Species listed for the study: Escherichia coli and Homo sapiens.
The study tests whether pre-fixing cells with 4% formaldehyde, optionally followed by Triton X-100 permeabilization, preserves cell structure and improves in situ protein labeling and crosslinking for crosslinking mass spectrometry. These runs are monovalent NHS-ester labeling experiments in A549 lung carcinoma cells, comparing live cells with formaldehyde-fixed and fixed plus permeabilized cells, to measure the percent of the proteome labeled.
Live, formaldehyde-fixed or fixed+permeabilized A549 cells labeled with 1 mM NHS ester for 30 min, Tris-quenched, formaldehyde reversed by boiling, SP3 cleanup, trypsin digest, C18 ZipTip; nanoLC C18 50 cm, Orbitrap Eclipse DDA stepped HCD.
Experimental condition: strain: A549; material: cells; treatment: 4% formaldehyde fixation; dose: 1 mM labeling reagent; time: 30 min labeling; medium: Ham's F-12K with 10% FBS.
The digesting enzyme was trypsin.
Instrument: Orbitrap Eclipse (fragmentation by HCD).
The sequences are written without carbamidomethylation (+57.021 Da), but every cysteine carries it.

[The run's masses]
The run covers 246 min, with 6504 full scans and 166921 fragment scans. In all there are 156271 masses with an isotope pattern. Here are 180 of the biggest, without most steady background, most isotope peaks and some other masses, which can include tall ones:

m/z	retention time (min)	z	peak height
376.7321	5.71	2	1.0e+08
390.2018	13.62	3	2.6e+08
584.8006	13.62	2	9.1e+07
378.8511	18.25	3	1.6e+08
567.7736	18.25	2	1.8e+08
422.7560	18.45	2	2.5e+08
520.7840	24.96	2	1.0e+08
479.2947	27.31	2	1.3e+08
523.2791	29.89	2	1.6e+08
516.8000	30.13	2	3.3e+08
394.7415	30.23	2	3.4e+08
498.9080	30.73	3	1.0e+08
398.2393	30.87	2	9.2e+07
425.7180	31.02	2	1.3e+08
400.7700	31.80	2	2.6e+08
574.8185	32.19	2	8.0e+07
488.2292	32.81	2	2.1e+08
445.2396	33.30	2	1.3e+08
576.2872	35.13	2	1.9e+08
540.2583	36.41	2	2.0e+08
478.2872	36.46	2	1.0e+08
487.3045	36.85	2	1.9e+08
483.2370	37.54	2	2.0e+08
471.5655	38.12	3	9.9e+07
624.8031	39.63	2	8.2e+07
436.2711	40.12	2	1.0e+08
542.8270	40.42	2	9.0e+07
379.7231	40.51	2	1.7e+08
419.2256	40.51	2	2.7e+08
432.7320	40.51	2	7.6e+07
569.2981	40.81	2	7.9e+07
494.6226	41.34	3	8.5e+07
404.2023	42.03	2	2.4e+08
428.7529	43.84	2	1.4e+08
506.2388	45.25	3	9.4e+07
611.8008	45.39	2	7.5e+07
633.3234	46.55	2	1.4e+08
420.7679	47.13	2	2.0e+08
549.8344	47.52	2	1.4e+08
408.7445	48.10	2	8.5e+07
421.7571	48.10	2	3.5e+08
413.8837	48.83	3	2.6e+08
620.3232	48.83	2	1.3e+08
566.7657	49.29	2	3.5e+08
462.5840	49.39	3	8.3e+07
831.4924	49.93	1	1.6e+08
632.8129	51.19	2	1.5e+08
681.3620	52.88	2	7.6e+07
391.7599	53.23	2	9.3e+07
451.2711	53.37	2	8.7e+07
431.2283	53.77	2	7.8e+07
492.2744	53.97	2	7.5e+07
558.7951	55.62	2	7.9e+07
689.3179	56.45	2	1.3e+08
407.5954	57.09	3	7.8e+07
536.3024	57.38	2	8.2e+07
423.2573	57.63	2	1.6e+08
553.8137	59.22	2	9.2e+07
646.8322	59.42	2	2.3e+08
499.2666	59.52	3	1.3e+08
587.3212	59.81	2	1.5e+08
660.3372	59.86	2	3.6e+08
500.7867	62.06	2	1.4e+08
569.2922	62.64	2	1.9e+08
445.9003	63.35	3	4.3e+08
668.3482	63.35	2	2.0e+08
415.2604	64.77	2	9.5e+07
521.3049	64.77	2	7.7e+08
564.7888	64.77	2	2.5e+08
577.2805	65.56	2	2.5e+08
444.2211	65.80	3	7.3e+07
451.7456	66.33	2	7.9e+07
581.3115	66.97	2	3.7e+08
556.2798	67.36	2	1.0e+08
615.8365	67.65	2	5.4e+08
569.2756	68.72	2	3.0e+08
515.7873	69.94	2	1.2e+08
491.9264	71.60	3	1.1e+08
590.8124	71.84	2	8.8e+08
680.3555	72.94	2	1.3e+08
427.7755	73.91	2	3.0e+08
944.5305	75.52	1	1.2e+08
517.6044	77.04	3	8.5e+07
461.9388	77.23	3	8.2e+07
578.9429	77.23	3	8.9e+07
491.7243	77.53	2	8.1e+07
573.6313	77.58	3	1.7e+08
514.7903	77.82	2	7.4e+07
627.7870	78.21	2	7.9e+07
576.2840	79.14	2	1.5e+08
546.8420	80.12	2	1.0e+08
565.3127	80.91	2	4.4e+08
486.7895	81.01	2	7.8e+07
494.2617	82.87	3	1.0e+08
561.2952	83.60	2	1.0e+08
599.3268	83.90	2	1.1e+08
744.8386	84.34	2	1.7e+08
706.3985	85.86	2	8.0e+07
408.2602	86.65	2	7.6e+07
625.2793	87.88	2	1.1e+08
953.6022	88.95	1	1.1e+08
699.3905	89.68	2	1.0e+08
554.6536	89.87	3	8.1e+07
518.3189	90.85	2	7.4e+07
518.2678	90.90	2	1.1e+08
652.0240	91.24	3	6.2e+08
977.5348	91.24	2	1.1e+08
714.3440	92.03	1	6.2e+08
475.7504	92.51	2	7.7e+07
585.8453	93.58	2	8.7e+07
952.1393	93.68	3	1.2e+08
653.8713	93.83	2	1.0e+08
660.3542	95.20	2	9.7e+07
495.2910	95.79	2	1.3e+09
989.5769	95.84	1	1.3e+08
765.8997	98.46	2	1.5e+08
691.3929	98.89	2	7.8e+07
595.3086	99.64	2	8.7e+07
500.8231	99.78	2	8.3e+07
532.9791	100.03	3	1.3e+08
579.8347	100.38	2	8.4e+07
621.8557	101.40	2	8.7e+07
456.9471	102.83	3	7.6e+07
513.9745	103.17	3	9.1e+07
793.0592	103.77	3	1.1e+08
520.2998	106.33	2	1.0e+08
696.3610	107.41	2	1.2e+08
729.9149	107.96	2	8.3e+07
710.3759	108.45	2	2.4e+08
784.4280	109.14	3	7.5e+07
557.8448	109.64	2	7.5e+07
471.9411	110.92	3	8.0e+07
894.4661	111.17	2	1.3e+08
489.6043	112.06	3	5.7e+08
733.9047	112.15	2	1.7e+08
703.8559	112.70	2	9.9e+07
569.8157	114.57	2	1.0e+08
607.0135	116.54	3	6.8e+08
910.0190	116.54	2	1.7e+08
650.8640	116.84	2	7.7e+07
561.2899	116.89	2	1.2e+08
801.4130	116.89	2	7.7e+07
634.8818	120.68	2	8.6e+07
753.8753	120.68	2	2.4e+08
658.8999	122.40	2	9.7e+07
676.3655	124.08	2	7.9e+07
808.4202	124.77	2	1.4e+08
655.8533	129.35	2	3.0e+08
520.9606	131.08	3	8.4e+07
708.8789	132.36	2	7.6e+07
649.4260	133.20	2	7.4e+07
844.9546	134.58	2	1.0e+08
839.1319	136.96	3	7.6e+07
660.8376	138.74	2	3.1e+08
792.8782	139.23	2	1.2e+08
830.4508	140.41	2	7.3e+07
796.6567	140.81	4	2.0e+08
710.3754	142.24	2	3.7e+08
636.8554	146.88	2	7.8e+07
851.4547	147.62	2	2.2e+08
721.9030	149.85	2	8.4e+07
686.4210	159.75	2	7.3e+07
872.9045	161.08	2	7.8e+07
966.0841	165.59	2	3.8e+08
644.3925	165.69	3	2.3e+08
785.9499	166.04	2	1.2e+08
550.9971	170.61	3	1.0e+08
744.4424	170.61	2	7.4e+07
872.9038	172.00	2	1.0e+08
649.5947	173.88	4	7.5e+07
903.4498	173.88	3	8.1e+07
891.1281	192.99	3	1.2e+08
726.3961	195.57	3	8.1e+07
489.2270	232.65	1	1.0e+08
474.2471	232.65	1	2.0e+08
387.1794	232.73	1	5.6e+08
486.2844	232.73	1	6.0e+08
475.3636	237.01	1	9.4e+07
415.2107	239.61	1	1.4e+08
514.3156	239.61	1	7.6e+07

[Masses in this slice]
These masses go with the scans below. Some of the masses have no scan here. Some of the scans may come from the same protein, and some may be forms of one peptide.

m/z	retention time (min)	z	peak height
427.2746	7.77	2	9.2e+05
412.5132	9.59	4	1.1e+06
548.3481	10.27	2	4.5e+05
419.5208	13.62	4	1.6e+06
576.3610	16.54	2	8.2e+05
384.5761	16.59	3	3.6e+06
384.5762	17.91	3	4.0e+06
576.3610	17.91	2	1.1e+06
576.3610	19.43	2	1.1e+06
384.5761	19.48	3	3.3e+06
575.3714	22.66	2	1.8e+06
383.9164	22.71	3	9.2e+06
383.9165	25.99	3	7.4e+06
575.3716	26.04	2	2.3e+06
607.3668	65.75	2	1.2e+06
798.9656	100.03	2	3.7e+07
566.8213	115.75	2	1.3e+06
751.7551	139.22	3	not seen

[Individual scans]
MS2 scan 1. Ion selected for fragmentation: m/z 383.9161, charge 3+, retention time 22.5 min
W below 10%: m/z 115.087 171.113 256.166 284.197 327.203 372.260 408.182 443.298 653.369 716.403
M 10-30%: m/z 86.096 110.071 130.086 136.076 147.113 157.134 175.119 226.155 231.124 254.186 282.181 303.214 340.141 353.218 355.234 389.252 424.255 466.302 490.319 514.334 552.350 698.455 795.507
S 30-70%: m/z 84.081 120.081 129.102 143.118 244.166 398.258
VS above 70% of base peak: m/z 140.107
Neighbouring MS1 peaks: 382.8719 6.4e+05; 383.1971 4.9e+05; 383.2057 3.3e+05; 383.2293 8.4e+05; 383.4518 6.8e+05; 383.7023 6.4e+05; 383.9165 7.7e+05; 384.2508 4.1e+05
Assignment: AVK(+56.03)PK(+56.03)AAKPK
Confidence in the match: strong
Labelled peaks: K-17 immonium = 84.081 | y1-18 = 129.102 | y1-17 = 130.086 | a2 = 143.118 | y1 = 147.113 | b2 = 171.113 | y2-18 = 226.155 | y2 = 244.166 | internal K(+56.03)AA = 327.203 | internal PK(+56.03)A = 353.218 | b3 = 355.234 | y3 = 372.260 | y7(2+) = 398.258 | internal PK(+56.03)AA = 424.255 | y4 = 443.298 | internal K(+56.03)PK(+56.03) = 466.302 | y8(2+) = 490.319 | y5 = 514.334 | internal PK(+56.03)AAK = 552.350 | y6 = 698.455 | y7 = 795.507

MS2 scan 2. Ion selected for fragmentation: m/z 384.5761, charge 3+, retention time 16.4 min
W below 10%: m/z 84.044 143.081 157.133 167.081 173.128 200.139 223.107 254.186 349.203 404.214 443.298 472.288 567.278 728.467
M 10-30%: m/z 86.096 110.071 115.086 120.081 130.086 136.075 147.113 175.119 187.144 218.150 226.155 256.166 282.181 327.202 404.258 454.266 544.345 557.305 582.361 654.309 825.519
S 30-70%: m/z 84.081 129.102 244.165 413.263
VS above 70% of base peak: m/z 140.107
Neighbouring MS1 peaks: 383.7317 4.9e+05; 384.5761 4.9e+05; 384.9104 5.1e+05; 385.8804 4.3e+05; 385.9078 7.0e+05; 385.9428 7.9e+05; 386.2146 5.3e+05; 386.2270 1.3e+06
Assignment: AAK(+56.03)PK(+56.03)TAKPK
Confidence in the match: strong
Labelled peaks: K-17 immonium = 84.081 | a2 = 115.086 | y1-18 = 129.102 | y1-17 = 130.086 | b2 = 143.081 | y1 = 147.113 | y2-18 = 226.155 | y2 = 244.165 | b3 = 327.202 | y7-18(2+) = 404.258 | y7(2+) = 413.263 | y4 = 443.298 | internal PK(+56.03)TA = 454.266 | y5 = 544.345 | internal PK(+56.03)TAK = 582.361 | y6 = 728.467 | y7 = 825.519

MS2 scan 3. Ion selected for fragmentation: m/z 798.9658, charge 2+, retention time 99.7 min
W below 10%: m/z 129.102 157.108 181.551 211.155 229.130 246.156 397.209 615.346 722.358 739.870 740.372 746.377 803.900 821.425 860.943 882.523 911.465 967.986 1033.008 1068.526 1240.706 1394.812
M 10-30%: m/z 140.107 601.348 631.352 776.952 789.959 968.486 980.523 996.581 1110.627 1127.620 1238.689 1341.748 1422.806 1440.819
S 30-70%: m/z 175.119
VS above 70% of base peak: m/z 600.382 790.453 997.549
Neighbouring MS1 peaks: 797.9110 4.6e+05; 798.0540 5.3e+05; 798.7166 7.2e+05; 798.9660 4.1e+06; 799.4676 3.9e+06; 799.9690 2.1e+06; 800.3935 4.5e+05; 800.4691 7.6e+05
Assignment: no reliable match

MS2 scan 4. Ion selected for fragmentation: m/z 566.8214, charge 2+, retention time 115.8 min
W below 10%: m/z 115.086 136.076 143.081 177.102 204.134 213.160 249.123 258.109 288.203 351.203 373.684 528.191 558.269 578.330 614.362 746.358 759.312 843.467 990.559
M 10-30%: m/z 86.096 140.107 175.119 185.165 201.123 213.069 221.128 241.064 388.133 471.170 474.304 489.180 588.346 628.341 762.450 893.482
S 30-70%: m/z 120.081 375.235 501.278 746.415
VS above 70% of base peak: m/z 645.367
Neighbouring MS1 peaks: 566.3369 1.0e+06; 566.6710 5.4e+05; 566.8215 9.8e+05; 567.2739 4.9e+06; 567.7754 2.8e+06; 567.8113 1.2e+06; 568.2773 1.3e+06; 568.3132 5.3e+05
Assignment: AADLK(+56.03)NLFGK
Confidence in the match: moderate
Labelled peaks: L/I immonium = 86.096 | a2 = 115.086 | F immonium = 120.081 | b2 = 143.081 | y2 = 204.134 | b3 = 258.109 | y3 = 351.203 | y5 = 578.330 | y6 = 762.450 | y8 = 990.559

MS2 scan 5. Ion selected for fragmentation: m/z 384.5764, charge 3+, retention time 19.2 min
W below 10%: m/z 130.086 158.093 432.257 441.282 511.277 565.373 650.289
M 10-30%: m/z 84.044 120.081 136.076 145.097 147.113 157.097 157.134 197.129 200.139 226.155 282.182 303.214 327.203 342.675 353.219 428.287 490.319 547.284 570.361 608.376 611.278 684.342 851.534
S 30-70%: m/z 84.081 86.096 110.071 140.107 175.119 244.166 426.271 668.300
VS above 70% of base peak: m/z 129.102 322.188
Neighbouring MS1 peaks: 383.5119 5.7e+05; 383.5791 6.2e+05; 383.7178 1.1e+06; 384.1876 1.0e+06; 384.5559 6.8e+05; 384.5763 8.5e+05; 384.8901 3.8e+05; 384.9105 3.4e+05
Assignment: TAKPK(+56.03)AAK(+56.03)PK
Confidence in the match: strong
Labelled peaks: K-17 immonium = 84.081 | y1-18 = 129.102 | y1-17 = 130.086 | a2 = 145.097 | y1 = 147.113 | y2-18 = 226.155 | y2 = 244.166 | b6(2+) = 327.203 | internal PK(+56.03)A = 353.219 | y7(2+) = 426.271 | y3 = 428.287 | y8(2+) = 490.319 | y5 = 570.361 | internal PK(+56.03)AAK(+56.03) = 608.376 | y7 = 851.534

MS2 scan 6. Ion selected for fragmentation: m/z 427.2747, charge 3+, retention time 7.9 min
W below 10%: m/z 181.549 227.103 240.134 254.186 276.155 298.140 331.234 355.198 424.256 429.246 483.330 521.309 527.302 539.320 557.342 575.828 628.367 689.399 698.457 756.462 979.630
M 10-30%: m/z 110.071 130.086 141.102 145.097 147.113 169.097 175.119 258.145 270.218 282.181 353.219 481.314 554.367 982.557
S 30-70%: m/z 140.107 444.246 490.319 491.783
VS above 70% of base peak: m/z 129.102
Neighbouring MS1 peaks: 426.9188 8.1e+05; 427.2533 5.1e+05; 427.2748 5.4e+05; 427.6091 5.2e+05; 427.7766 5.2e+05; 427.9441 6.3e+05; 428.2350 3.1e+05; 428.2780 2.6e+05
Relative to scan 5, this peptide measures about 128.09 Da heavier. The peaks in common include that scan's y1. Moved by the same mass, divided by the ion's charge: that scan's y5 to 698.457 (y6 here), y7 to 979.630 (y8 here), y7(2+) to 490.319 (y8(2+) here), y8(2+) to 554.367 (y9(2+) here).
Assignment: TAKPK(+56.03)AAKPK(+56.03)K
Confidence in the match: moderate
Alternative assignments: TAKPK(+56.03)AAK(+56.03)PKK - very weak; TAKPKAAK(+56.03)PK(+56.03)K - very weak
Labelled peaks (best match): y1-18 = 129.102 | y1-17 = 130.086 | a2 = 145.097 | y1 = 147.113 | y2 = 331.234 | internal PK(+56.03)A = 353.219 | internal PK(+56.03)AA = 424.256 | internal AKPK(+56.03) = 481.314 | y8(2+) = 490.319 | y9(2+) = 554.367 | y6 = 698.457 | y8 = 979.630

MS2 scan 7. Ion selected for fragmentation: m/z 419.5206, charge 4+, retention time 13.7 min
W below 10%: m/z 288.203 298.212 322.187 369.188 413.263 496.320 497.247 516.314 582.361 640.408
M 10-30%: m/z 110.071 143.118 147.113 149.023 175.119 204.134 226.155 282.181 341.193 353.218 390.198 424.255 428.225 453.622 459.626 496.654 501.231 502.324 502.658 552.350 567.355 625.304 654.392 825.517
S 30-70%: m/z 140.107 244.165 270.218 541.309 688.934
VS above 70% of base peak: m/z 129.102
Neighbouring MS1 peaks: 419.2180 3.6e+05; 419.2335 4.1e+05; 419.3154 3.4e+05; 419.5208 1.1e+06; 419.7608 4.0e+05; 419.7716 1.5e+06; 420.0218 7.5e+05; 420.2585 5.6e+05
Assignment: AVKPK(+56.03)AAKPKTAK(+56.03)PK
Confidence in the match: very weak
Alternative assignments: AVKPKAAK(+56.03)PKTAK(+56.03)PK - very weak
Labelled peaks (best match): y1-18 = 129.102 | a2 = 143.118 | y1 = 147.113 | y2-18 = 226.155 | y2 = 244.165 | b3-17 = 282.181 | b7-17(2+) = 353.218 | y7(2+) = 413.263 | internal PK(+56.03)AA = 424.255 | y12(3+) = 459.626 | y13(3+) = 502.324 | y13(3+) isotope = 502.658 | internal PK(+56.03)AAK = 552.350 | y5-18 = 582.361 | y11(2+) = 640.408 | y12(2+) = 688.934 | y7 = 825.517

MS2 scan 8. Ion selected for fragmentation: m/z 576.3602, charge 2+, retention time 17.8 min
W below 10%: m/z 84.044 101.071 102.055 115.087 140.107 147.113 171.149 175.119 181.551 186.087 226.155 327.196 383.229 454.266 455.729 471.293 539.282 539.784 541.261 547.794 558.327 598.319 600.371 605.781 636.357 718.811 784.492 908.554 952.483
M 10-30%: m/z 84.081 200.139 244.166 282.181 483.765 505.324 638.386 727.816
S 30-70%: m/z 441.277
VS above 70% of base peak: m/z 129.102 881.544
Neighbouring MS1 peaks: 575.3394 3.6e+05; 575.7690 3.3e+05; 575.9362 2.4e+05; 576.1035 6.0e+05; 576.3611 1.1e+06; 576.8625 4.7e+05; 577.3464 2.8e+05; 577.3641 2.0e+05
Assignment: AAKPK(+56.03)TAK(+56.03)PK
Confidence in the match: strong
Labelled peaks: K-17 immonium = 84.081 | a2 = 115.087 | y1-18 = 129.102 | y1 = 147.113 | internal AK = 200.139 | y2-18 = 226.155 | y2 = 244.166 | internal PK(+56.03) = 282.181 | internal PK(+56.03)T = 383.229 | y7(2+) = 441.277 | internal PK(+56.03)TA = 454.266 | y8(2+) = 505.324 | y5 = 600.371 | internal PK(+56.03)TAK(+56.03) = 638.386 | y6 = 784.492 | y7 = 881.544 | b8 = 908.554

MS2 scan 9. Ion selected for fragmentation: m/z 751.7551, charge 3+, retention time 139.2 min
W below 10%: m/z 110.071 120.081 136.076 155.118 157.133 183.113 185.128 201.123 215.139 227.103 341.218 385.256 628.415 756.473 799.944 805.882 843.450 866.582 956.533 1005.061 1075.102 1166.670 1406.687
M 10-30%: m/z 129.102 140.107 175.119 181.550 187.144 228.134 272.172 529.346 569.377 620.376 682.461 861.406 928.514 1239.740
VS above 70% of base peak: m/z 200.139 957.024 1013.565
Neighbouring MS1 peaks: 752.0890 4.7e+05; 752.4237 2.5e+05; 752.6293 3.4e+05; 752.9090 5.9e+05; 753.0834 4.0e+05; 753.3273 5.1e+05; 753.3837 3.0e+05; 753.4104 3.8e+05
Assignment: NILGGTVFREPIICK(+56.03)NIPR
Confidence in the match: strong
Labelled peaks: F immonium = 120.081 | y1 = 175.119 | internal TV-18 = 183.113 | a2 = 200.139 | internal TV = 201.123 | internal EP = 227.103 | b2 = 228.134 | y2 = 272.172 | b3 = 341.218 | y3 = 385.256 | y12(2+) = 799.944 | y6 = 843.450 | y15(2+) = 928.514 | y7 = 956.533 | y16(2+) = 957.024 | y17-17(2+) = 1005.061 | y17(2+) = 1013.565 | y9 = 1166.670

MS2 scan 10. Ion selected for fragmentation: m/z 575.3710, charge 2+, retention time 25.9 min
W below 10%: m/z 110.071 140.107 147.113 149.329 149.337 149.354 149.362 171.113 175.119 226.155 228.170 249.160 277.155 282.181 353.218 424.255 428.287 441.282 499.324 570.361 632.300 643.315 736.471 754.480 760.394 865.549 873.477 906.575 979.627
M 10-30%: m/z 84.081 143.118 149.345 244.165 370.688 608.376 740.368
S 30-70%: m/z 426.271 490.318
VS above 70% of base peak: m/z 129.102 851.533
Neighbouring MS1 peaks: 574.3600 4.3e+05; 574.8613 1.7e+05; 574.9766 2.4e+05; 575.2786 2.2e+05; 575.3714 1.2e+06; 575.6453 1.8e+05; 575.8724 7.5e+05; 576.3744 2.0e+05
The same neutral mass as scan 1, at another charge, but 3 min later. A modification may sit on another residue here, which would move the fragments between the two sites. Recurring here: scan 1's b2, y1, y2 and y8(2+).
Assignment: AVKPK(+56.03)AAK(+56.03)PK
Confidence in the match: strong
Labelled peaks: K-17 immonium = 84.081 | y1-18 = 129.102 | a2 = 143.118 | y1 = 147.113 | b2 = 171.113 | y2-18 = 226.155 | internal VK = 228.170 | y2 = 244.165 | b3-17 = 282.181 | b7-17(2+) = 353.218 | internal PK(+56.03)AA = 424.255 | y7(2+) = 426.271 | y3 = 428.287 | y8(2+) = 490.318 | y4 = 499.324 | y5 = 570.361 | internal PK(+56.03)AAK(+56.03) = 608.376 | y6 = 754.480 | y7 = 851.533 | b8 = 906.575 | y8 = 979.627

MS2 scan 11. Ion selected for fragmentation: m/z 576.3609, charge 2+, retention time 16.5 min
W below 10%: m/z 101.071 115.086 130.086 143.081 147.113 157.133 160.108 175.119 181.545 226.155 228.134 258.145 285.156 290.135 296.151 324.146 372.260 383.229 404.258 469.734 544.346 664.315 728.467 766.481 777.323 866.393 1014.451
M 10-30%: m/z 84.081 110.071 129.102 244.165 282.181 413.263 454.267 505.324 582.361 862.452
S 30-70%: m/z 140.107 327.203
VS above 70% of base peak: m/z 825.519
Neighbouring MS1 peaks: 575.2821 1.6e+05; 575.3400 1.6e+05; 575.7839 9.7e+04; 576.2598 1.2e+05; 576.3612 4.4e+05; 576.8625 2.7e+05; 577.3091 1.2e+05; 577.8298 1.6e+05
Same neutral mass as scan 2, at another charge and at about the same time. Shared peaks include that scan's b2, b3, y1, y2, y5, y6, y7 and y7(2+).
Assignment: AAK(+56.03)PK(+56.03)TAKPK
Confidence in the match: strong
Labelled peaks: K-17 immonium = 84.081 | a2 = 115.086 | y1-18 = 129.102 | y1-17 = 130.086 | b2 = 143.081 | y1 = 147.113 | y2-18 = 226.155 | y2 = 244.165 | internal K(+56.03)P = 282.181 | b3 = 327.203 | y3 = 372.260 | internal PK(+56.03)T = 383.229 | y7-18(2+) = 404.258 | y7(2+) = 413.263 | internal PK(+56.03)TA = 454.267 | y8(2+) = 505.324 | y5 = 544.346 | internal PK(+56.03)TAK = 582.361 | y6 = 728.467 | y7 = 825.519

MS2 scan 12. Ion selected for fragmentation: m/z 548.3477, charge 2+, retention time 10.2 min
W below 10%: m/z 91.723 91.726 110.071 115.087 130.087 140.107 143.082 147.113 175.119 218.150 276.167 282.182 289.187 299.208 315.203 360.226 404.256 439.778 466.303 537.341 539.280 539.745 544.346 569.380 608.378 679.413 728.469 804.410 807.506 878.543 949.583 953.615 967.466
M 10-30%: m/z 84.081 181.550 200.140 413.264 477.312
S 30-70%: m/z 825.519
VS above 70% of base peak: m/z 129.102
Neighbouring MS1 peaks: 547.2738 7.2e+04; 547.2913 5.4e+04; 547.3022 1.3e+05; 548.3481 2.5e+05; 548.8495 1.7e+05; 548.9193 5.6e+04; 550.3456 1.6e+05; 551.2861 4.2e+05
Assignment: AAKPK(+56.03)K(+56.03)AAAK
Confidence in the match: strong
Labelled peaks: K-17 immonium = 84.081 | a2 = 115.087 | y1-18 = 129.102 | y1-17 = 130.087 | b2 = 143.082 | y1 = 147.113 | y2-18 = 200.140 | y2 = 218.150 | internal PK(+56.03) = 282.182 | y3 = 289.187 | y4 = 360.226 | b7(2+) = 404.256 | y7(2+) = 413.264 | b8(2+) = 439.778 | internal PK(+56.03)K(+56.03) = 466.303 | y8(2+) = 477.312 | internal PK(+56.03)K(+56.03)A = 537.341 | y5 = 544.346 | internal PK(+56.03)K(+56.03)AA = 608.378 | internal PK(+56.03)K(+56.03)AAA = 679.413 | y6 = 728.469 | b7 = 807.506 | y7 = 825.519 | b8 = 878.543 | b9 = 949.583 | y8 = 953.615

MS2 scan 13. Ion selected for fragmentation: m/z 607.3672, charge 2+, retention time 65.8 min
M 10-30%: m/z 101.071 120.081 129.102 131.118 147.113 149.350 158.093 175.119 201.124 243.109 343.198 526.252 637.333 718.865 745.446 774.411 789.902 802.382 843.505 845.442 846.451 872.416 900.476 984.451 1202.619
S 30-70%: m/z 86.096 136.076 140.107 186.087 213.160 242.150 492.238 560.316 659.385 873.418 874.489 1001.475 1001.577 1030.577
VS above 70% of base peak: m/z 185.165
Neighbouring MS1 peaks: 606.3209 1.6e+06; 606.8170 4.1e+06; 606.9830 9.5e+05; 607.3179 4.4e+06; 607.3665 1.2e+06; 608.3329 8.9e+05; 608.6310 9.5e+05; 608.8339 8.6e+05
Assignment: VLSAK(+56.03)VVTNAR
Confidence in the match: strong
Labelled peaks: L/I immonium = 86.096 | y1-17 = 158.093 | y1 = 175.119 | a2 = 185.165 | b2 = 213.160 | internal SAK(+56.03) = 343.198 | y5 = 560.316 | y6 = 659.385 | y7 = 843.505 | y9 = 1001.577

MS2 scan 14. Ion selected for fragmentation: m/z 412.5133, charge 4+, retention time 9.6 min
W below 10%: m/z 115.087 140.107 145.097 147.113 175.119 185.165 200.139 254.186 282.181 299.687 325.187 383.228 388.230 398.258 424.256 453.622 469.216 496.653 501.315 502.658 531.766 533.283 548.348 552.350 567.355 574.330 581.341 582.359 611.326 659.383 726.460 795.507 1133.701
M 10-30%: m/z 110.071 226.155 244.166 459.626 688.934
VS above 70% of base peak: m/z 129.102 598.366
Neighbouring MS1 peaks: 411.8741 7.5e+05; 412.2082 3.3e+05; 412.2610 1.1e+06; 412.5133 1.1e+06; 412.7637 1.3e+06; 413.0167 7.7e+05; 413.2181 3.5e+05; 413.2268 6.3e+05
Assignment: AAKPK(+56.03)TAKPK(+56.03)AAKPK
Confidence in the match: very weak
Labelled peaks: a2 = 115.087 | y1-18 = 129.102 | y1 = 147.113 | y2-18 = 226.155 | y2 = 244.166 | y7(2+) = 398.258 | y12(3+) = 459.626 | y10(2+) = 548.348 | b5 = 552.350 | b10(2+) = 567.355 | y12(2+) = 688.934 | y7 = 795.507 | b10 = 1133.701

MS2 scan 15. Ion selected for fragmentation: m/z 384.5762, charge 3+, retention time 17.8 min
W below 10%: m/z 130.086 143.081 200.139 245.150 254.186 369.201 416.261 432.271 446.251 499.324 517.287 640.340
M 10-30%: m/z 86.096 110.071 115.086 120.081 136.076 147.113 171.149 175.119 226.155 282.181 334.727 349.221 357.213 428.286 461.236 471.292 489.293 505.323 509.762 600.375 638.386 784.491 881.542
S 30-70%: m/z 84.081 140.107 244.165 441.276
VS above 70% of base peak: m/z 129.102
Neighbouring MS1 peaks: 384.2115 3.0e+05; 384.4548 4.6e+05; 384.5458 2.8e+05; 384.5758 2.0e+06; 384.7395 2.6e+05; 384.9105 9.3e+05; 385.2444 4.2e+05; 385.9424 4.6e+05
Same precursor as scan 2. A modification may sit on another residue here, which would move the fragments between the two sites. Recurring here: that scan's b2, y1 and y2.
Assignment: AAKPK(+56.03)TAK(+56.03)PK
Confidence in the match: strong
Labelled peaks: K-17 immonium = 84.081 | a2 = 115.086 | y1-18 = 129.102 | y1-17 = 130.086 | b2 = 143.081 | y1 = 147.113 | y2-18 = 226.155 | y2 = 244.165 | internal K(+56.03)TA = 357.213 | y3 = 428.286 | y7-18(2+) = 432.271 | y7(2+) = 441.276 | y4 = 499.324 | y8(2+) = 505.323 | y5 = 600.375 | internal PK(+56.03)TAK(+56.03) = 638.386 | y6 = 784.491 | y7 = 881.542

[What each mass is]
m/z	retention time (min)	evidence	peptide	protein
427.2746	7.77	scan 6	TAKPK(+56.03)AAKPK(+56.03)K (site uncertain)	H1-4
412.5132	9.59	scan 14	AAKPK(+56.03)TAKPK(+56.03)AAKPK (only a guess)	H1-4, if the peptide is right
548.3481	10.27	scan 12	AAKPK(+56.03)K(+56.03)AAAK	H1-4
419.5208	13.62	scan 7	AVKPK(+56.03)AAKPKTAK(+56.03)PK (only a guess)	H1-4, if the peptide is right
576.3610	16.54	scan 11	AAK(+56.03)PK(+56.03)TAKPK	H1-4
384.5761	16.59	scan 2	AAK(+56.03)PK(+56.03)TAKPK	H1-4
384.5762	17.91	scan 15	AAKPK(+56.03)TAK(+56.03)PK	H1-4
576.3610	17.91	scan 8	AAKPK(+56.03)TAK(+56.03)PK	H1-4
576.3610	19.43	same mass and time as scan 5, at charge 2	TAKPK(+56.03)AAK(+56.03)PK	H1-4
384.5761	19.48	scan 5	TAKPK(+56.03)AAK(+56.03)PK	H1-4
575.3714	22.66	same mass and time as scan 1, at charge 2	AVK(+56.03)PK(+56.03)AAKPK	H1-4 (or a close relative)
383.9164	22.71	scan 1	AVK(+56.03)PK(+56.03)AAKPK	H1-4 (or a close relative)
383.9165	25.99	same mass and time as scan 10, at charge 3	AVKPK(+56.03)AAK(+56.03)PK	H1-4 (or a close relative)
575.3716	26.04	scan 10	AVKPK(+56.03)AAK(+56.03)PK	H1-4 (or a close relative)
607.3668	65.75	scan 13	VLSAK(+56.03)VVTNAR	SLTM
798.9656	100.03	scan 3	unassigned	-
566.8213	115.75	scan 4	AADLK(+56.03)NLFGK (uncertain)	SLTM, if the peptide is right
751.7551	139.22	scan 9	NILGGTVFREPIICK(+56.03)NIPR	IDH2

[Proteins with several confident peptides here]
- Scans 1, 2, 5, 6, 8, 10, 11, 12 and 15: 5 peptides of Histone H1.4 (H1-4, P10412). These scans cover residues 193-217 of its 219 residues. 1 of the peptides could also come from a close relative. Scans 7 and 14 may belong here too.